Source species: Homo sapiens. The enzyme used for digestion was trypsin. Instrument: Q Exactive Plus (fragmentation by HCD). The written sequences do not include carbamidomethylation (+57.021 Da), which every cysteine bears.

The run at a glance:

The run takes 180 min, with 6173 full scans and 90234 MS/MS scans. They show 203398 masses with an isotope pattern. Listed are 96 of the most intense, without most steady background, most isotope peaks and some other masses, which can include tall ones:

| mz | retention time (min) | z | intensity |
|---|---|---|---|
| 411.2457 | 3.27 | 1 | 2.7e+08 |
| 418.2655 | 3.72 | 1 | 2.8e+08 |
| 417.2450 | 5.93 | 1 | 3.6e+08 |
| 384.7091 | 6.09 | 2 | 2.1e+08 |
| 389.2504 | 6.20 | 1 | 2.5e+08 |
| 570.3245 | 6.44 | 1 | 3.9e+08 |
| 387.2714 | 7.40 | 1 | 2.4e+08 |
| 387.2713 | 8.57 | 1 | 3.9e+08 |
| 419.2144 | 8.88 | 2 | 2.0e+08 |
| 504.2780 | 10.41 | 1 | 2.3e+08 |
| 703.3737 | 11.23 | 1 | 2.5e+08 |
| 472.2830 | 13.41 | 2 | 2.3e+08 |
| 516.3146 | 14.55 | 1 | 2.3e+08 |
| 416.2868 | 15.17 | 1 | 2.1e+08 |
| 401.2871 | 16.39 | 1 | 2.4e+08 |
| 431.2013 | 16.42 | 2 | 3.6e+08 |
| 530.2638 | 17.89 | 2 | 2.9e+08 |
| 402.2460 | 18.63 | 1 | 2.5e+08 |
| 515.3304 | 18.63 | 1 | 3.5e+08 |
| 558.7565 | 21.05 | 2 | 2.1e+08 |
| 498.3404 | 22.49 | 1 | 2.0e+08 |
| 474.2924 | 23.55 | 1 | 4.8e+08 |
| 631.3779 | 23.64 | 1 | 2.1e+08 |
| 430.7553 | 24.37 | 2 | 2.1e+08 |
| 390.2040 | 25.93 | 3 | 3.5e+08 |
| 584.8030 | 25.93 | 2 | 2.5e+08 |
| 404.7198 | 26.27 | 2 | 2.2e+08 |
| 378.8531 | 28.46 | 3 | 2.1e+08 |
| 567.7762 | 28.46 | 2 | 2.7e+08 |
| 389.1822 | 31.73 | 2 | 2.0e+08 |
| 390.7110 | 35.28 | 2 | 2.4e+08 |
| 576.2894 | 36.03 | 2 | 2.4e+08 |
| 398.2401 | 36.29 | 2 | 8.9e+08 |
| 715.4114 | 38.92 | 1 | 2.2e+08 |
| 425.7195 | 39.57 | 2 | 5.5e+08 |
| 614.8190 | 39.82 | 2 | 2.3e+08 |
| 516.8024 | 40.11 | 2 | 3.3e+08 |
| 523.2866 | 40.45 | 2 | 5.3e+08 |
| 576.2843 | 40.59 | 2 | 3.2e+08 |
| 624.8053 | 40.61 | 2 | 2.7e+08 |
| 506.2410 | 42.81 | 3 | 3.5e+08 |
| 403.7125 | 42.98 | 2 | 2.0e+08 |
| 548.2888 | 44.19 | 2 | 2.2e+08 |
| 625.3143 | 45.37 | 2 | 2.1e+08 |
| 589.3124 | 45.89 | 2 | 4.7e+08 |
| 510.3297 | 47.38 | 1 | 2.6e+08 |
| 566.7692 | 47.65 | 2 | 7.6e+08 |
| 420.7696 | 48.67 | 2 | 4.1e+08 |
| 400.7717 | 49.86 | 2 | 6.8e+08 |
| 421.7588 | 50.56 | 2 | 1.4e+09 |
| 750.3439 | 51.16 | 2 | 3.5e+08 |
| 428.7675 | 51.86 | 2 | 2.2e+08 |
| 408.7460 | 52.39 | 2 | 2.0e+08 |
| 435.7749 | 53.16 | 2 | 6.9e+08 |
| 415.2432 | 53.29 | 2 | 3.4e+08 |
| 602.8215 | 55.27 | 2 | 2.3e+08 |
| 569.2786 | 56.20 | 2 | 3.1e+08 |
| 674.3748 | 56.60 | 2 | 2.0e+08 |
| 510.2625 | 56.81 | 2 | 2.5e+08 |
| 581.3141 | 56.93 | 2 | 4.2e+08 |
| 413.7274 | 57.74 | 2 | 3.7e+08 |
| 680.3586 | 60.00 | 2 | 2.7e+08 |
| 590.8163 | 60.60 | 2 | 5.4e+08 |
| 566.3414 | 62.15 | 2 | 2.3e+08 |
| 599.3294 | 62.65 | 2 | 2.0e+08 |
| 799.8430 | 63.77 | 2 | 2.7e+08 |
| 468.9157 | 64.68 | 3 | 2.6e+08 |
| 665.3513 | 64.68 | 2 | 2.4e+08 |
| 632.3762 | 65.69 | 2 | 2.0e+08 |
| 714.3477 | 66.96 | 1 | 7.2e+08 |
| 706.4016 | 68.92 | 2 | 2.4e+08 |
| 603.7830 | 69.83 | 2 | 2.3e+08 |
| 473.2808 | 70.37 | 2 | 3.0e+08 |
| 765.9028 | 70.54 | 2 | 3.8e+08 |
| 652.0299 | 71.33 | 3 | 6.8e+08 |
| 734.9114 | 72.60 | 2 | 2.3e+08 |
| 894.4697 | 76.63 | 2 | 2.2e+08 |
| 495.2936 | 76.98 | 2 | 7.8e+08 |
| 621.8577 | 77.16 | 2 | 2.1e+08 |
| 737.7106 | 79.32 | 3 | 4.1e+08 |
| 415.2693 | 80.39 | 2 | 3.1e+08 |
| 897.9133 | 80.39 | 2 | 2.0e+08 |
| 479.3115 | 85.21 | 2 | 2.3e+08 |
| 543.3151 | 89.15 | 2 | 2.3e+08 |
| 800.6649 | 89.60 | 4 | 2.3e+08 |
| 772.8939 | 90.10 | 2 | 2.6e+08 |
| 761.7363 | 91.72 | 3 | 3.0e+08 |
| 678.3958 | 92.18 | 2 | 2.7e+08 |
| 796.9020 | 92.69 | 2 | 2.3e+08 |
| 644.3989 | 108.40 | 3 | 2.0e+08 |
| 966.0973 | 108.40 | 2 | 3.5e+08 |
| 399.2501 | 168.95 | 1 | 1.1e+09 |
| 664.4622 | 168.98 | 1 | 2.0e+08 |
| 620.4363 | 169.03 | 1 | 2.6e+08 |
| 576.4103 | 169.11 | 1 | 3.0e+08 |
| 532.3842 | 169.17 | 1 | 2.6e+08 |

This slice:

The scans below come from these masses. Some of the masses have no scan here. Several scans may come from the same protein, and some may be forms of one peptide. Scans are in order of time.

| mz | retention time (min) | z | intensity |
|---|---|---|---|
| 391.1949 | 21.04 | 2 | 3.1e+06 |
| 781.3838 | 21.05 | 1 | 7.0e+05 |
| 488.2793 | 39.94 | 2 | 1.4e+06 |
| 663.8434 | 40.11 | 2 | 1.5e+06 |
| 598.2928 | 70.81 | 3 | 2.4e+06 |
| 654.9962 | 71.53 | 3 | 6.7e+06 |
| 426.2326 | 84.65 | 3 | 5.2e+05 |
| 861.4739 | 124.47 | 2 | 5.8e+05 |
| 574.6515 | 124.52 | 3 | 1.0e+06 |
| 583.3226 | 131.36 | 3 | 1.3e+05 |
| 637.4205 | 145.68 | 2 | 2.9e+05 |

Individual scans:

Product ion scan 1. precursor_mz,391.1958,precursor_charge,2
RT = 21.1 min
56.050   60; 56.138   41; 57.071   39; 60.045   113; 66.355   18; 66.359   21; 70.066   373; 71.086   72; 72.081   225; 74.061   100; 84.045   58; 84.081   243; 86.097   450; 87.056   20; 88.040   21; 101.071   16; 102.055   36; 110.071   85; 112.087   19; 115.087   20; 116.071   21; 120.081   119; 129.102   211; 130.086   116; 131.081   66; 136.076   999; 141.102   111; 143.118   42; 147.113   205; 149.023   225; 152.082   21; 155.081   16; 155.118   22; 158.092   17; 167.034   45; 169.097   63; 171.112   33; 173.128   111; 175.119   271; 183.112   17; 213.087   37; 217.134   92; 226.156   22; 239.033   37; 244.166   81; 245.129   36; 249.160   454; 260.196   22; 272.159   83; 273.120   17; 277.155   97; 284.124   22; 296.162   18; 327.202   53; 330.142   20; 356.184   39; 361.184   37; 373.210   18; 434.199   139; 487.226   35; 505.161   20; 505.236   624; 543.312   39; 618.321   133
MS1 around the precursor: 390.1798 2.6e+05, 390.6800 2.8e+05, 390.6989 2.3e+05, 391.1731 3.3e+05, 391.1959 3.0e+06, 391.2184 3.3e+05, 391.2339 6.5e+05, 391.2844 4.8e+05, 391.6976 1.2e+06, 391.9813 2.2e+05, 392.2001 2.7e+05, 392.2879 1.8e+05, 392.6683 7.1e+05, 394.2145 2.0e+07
Matched peaks:
m/z 175.119: y1 +R
m/z 434.199: y4 +SGD
m/z 505.236: y5 +A
m/z 618.321: y6 +L
m/z 277.155: b2 +YL
m/z 158.092: y1-NH3
m/z 273.120: y2-NH3
m/z 330.142: y3-NH3
m/z 487.226: y5-H2O
m/z 249.160: a2
m/z 272.159: int(LAS)
m/z 60.045: imm(S)
m/z 86.097: imm(L/I)
m/z 88.040: imm(D)
m/z 112.087: imm(R-NH3)
m/z 136.076: imm(Y)
Matches:
#1 YLASGDR | fairly high

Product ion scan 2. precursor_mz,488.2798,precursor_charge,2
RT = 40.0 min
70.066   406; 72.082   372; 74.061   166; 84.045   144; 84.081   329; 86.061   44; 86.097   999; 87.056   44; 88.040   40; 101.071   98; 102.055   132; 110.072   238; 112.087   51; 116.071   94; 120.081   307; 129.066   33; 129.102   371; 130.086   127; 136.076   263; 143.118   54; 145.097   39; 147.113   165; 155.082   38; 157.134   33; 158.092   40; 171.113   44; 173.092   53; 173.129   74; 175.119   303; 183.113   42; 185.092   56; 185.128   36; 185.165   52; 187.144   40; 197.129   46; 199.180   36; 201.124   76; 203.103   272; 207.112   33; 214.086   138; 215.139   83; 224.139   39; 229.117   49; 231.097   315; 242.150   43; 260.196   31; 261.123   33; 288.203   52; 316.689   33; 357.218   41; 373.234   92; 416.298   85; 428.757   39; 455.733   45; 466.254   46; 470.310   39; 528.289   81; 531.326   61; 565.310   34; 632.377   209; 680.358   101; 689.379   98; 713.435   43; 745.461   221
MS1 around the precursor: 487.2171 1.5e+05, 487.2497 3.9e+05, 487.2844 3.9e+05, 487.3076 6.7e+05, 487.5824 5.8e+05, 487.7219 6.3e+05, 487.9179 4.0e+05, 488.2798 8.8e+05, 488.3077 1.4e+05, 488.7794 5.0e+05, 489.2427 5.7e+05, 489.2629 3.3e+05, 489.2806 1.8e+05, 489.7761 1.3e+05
Matched peaks:
m/z 175.119: y1 +R
m/z 288.203: y2 +L
m/z 416.298: y3 +K
m/z 531.326: y4 +D
m/z 632.377: y5 +T
m/z 316.689: y5++
m/z 745.461: y6 +I
m/z 373.234: y6++
m/z 231.097: b2 +TE
m/z 158.092: y1-NH3
m/z 74.061: a1
m/z 203.103: a2
m/z 84.045: imm(E-H2O)
m/z 84.081: imm(K-NH3)
m/z 86.097: imm(L/I)
m/z 88.040: imm(D)
m/z 102.055: imm(E)
m/z 112.087: imm(R-NH3)
Matches:
#1 TEITDKLR | high

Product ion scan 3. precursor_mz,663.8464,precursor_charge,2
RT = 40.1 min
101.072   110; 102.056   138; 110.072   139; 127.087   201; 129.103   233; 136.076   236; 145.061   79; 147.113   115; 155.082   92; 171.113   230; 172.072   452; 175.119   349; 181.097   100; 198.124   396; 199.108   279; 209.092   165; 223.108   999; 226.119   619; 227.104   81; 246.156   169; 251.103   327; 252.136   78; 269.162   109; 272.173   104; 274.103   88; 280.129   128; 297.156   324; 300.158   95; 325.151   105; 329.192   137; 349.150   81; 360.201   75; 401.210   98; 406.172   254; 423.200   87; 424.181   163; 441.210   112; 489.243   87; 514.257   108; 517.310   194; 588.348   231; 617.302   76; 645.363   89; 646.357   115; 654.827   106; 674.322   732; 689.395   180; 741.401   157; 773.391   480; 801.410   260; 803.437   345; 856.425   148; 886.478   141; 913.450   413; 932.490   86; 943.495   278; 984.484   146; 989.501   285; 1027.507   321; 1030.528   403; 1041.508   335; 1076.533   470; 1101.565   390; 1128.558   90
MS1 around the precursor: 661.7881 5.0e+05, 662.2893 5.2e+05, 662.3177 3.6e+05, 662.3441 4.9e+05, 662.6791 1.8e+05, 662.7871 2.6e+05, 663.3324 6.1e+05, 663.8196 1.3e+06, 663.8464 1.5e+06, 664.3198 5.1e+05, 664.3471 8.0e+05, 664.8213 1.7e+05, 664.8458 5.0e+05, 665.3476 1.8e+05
Matched peaks:
m/z 175.119: y1 +R
m/z 246.156: y2 +A
m/z 360.201: y3 +N
m/z 489.243: y4 +E
m/z 617.302: y5 +Q
m/z 674.322: y6 +G
m/z 773.391: y7 +V
m/z 886.478: y8 +L
m/z 943.495: y9 +G
m/z 1030.528: y10 +S
m/z 1101.565: y11 +A
m/z 155.082: b1 +[Delta:H(2)C(2)]-Q
m/z 226.119: b2 +A
m/z 297.156: b3 +A
m/z 441.210: b5 +SG
m/z 209.092: b2-NH3
m/z 280.129: b3-NH3
m/z 423.200: b5-H2O
m/z 424.181: b5-NH3
m/z 127.087: a1
m/z 198.124: a2
m/z 269.162: a3
m/z 101.072: imm(Q)
m/z 102.056: imm(E)
Matches:
#1 [Delta:H(2)C(2)]-QAASGLVGQENAR | fairly high

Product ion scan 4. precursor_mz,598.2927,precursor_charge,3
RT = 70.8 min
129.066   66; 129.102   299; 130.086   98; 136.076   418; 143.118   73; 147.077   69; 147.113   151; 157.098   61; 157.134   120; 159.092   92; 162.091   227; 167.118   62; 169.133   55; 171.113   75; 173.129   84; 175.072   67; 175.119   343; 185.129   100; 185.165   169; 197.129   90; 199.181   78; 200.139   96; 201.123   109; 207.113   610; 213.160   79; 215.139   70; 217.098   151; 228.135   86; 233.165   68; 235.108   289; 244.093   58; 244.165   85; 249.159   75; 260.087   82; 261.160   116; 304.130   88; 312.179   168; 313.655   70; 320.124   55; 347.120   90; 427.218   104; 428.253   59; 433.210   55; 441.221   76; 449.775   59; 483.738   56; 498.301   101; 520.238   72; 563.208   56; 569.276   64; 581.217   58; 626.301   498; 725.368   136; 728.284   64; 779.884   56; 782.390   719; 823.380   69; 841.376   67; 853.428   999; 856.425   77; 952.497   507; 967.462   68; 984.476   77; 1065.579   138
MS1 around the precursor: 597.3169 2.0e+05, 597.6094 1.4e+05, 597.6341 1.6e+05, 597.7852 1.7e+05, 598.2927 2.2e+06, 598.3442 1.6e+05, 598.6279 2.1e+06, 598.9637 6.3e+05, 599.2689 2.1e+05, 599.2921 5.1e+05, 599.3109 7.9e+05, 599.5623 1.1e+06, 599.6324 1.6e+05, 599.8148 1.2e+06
Matched peaks:
m/z 175.119: y1 +R
m/z 312.179: y2 +H
m/z 441.221: y3 +E
m/z 569.276: y4 +Q
m/z 626.301: y5 +G
m/z 313.655: y5++
m/z 725.368: y6 +V
m/z 782.390: y7 +G
m/z 853.428: y8 +A
m/z 427.218: y8++
m/z 952.497: y9 +V
m/z 1065.579: y10 +L
m/z 779.884: y15++
m/z 235.108: b2 +FS
m/z 581.217: b6
m/z 728.284: b7 +F
m/z 841.376: b8 +L
m/z 217.098: b2-H2O
m/z 304.130: b3-H2O
m/z 563.208: b6-H2O
m/z 207.113: a2
m/z 129.066: int(AG)
m/z 129.102: int(GV-CO)
m/z 143.118: int(VA-CO)
m/z 147.077: int(SS-CO)
m/z 157.098: int(GV)
m/z 171.113: int(VA)
m/z 175.072: int(SS)
m/z 185.165: int(LV-CO)
m/z 213.160: int(LV)
m/z 228.135: int(VAG)
m/z 233.165: int(FL-CO)
m/z 260.087: int(SGD)
m/z 261.160: int(FL)
m/z 320.124: int(GDF)
m/z 347.120: int(SSGD)
m/z 433.210: int(GDFL)
Matches:
#1 FSSSGDFLVAGVGQEHR | high

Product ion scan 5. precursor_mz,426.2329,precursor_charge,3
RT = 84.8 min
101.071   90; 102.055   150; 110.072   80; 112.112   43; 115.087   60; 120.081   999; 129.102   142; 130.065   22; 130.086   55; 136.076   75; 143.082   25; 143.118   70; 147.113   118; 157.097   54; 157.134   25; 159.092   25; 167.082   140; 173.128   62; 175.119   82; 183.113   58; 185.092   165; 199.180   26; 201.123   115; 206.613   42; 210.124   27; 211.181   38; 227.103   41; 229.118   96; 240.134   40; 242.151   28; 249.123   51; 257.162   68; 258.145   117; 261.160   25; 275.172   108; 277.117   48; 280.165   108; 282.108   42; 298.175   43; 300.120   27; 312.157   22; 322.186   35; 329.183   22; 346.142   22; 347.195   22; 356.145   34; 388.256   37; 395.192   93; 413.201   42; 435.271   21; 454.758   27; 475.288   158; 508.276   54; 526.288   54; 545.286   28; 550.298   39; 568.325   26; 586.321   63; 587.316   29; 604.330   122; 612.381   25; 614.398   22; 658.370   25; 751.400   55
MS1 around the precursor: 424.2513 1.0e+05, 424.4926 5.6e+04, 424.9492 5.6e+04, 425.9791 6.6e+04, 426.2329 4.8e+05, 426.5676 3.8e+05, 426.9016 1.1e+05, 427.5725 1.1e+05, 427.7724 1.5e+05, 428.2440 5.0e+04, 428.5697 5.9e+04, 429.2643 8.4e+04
Matched peaks:
m/z 147.113: y1 +K
m/z 275.172: y2 +Q
m/z 388.256: y3 +L
m/z 475.288: y4 +S
m/z 604.330: y5 +E
m/z 751.400: y6 +F
m/z 229.118: b2 +LD
m/z 413.201: b4 +PS
m/z 526.288: b5 +I
m/z 129.102: y1-H2O
m/z 130.086: y1-NH3
m/z 257.162: y2-H2O
m/z 258.145: y2-NH3
m/z 586.321: y5-H2O
m/z 395.192: b4-H2O
m/z 508.276: b5-H2O
m/z 201.123: a2
m/z 298.175: a3
m/z 157.097: int(PS-CO)
m/z 167.082: int(PS-H2O)
m/z 185.092: int(PS)
m/z 242.151: int(LQ)
m/z 249.123: int(FE-CO)
m/z 261.160: int(IF)
m/z 277.117: int(FE)
m/z 282.108: int(DPS-H2O)
m/z 300.120: int(DPS)
m/z 329.183: int(SLQ)
m/z 101.071: imm(Q)
m/z 102.055: imm(E)
m/z 120.081: imm(F)
Matches:
#1 LDPSIFESLQK | high

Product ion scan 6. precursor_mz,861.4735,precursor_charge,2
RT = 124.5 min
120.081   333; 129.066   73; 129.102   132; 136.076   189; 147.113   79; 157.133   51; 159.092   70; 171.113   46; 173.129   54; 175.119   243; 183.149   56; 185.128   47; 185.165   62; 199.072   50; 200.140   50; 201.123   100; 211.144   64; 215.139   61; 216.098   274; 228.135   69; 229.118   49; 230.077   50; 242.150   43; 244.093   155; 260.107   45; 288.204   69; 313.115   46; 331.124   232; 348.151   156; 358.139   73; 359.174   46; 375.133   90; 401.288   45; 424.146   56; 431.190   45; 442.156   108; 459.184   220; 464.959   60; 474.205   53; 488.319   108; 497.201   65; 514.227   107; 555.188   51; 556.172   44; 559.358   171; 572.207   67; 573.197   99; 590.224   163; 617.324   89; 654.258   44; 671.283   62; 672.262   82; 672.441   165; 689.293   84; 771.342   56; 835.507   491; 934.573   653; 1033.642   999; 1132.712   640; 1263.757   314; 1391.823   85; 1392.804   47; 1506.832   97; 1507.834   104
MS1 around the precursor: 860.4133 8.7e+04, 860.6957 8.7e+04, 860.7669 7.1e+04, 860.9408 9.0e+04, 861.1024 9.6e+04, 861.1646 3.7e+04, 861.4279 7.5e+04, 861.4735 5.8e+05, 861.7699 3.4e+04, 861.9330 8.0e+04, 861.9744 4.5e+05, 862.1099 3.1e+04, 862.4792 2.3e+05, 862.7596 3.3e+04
Matched peaks:
m/z 175.119: y1 +R
m/z 288.204: y2 +I
m/z 401.288: y3 +L
m/z 488.319: y4 +S
m/z 559.358: y5 +A
m/z 672.441: y6 +L
m/z 835.507: y7 +Y
m/z 934.573: y8 +V
m/z 1033.642: y9 +V
m/z 1132.712: y10 +V
m/z 1263.757: y11 +M
m/z 1506.832: y13 +DQ
m/z 216.098: b2 +TN
m/z 331.124: b3 +D
m/z 459.184: b4 +Q
m/z 590.224: b5 +M
m/z 689.293: b6 +V
m/z 199.072: b2-NH3
m/z 313.115: b3-H2O
m/z 442.156: b4-NH3
m/z 573.197: b5-NH3
m/z 671.283: b6-H2O
m/z 672.262: b6-NH3
m/z 771.342: b7-NH3
m/z 431.190: a4
m/z 157.133: int(LA-CO)
m/z 173.129: int(SL-CO)
m/z 185.128: int(LA)
m/z 201.123: int(SL)
m/z 230.077: int(ND)
m/z 244.093: int(DQ)
m/z 260.107: int(QM)
m/z 358.139: int(NDQ)
m/z 359.174: int(QMV)
m/z 375.133: int(DQM)
m/z 474.205: int(DQMV)
m/z 136.076: imm(Y)
m/z 1507.834: y13 13C
Matches:
#1 TNDQMVVVYLASLIR | high

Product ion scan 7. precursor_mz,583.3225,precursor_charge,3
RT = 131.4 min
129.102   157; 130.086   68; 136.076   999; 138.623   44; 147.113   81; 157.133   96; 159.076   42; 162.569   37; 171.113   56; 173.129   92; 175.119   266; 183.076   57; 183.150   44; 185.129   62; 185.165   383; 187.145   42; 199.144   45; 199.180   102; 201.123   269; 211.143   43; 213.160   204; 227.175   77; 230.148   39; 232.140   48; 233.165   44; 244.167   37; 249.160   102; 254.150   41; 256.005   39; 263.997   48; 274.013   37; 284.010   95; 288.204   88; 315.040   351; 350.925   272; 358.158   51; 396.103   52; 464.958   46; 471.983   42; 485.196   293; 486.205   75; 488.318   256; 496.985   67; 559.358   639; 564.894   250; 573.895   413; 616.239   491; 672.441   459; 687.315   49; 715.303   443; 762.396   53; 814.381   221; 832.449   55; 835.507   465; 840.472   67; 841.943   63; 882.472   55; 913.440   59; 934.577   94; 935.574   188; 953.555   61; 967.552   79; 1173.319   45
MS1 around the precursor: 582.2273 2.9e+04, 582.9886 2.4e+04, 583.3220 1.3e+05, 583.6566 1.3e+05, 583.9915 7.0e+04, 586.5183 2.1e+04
Relative to scan 6, this peptide measures about 26.01 Da heavier. The peaks in common include scan 6's y1, y2, y4, y5, y6, y7 and y8. Shifted by that mass: that scan's b4 to 485.196, b5 to 616.239, b6 to 715.303.
Matched peaks:
m/z 175.119: y1 +R
m/z 288.204: y2 +I
m/z 488.318: y4 +SL
m/z 559.358: y5 +A
m/z 672.441: y6 +L
m/z 835.507: y7 +Y
m/z 934.577: y8 +V
m/z 485.196: b4
m/z 616.239: b5 +M
m/z 715.303: b6 +V
m/z 814.381: b7 +V
m/z 913.440: b8 +V
m/z 687.315: a6
m/z 157.133: int(LA-CO)
m/z 159.076: int(AS)
m/z 173.129: int(SL-CO)
m/z 185.129: int(LA)
m/z 199.144: int(VV)
m/z 199.180: int(LI-CO)
m/z 201.123: int(SL)
m/z 227.175: int(LI)
m/z 136.076: imm(Y)
Matches:
#1 [Delta:H(2)C(2)]-TNDQMVVVYLASLIR | fairly high

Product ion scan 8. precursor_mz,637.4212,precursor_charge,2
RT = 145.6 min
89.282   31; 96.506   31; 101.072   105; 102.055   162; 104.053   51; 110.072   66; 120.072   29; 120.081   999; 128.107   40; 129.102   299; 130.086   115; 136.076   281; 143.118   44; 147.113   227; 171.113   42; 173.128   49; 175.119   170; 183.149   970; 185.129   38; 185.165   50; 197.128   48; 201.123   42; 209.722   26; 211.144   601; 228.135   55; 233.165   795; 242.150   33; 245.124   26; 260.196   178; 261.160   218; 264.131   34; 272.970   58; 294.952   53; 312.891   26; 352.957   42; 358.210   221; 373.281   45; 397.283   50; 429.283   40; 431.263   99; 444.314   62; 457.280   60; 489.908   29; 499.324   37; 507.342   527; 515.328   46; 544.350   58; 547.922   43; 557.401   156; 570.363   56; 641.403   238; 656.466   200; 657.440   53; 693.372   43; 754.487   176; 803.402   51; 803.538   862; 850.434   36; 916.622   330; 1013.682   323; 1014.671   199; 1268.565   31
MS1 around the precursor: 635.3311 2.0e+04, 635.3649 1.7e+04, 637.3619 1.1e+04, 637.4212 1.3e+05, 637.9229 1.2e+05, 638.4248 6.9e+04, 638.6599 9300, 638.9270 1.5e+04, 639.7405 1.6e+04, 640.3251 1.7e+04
Matched peaks:
m/z 147.113: y1 +K
m/z 260.196: y2 +L
m/z 373.281: y3 +L
m/z 444.314: y4 +A
m/z 557.401: y5 +L
m/z 656.466: y6 +V
m/z 803.538: y7 +F
m/z 916.622: y8 +L
m/z 1013.682: y9 +P
m/z 507.342: y9++
m/z 261.160: b2 +LF
m/z 358.210: b3 +P
m/z 129.102: y1-H2O
m/z 130.086: y1-NH3
m/z 233.165: a2
m/z 183.149: int(PL-CO)
m/z 185.129: int(LA)
m/z 211.144: int(PL)
m/z 397.283: int(VLAL)
m/z 431.263: int(FVLA)
m/z 457.280: int(PLFV)
m/z 570.363: int(PLFVL)
m/z 641.403: int(PLFVLA)
m/z 120.081: imm(F)
Matches:
#1 LFPLFVLALLK | high

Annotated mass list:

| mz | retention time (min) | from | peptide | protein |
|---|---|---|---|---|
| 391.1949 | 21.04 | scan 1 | YLASGDR | RRP9 |
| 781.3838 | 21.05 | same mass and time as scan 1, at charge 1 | YLASGDR | RRP9 |
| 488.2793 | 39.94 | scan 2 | TEITDKLR | RUVBL1 |
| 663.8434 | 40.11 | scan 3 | [Delta:H(2)C(2)]-QAASGLVGQENAR | RUVBL1 |
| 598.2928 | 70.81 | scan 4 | FSSSGDFLVAGVGQEHR | RRP9 |
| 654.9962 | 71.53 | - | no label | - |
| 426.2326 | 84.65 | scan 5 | LDPSIFESLQK | RUVBL1 |
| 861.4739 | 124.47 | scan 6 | TNDQMVVVYLASLIR | PSMD7 |
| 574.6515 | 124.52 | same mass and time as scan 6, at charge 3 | TNDQMVVVYLASLIR | PSMD7 |
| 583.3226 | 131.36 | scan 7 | [Delta:H(2)C(2)]-TNDQMVVVYLASLIR | PSMD7 |
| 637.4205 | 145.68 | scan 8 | LFPLFVLALLK | SEC24A |

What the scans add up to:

- Scans 1 and 4: 2 peptides of U3 small nucleolar RNA-interacting protein 2 (RRP9, O43818). These scans cover residues 213-219 and 429-445 of its 475 residues.
- Scans 2, 3 and 5: 3 peptides of RuvB-like 1 (RUVBL1, Q9Y265). These scans cover residues 34-46, 172-182 and 269-276 of its 456 residues.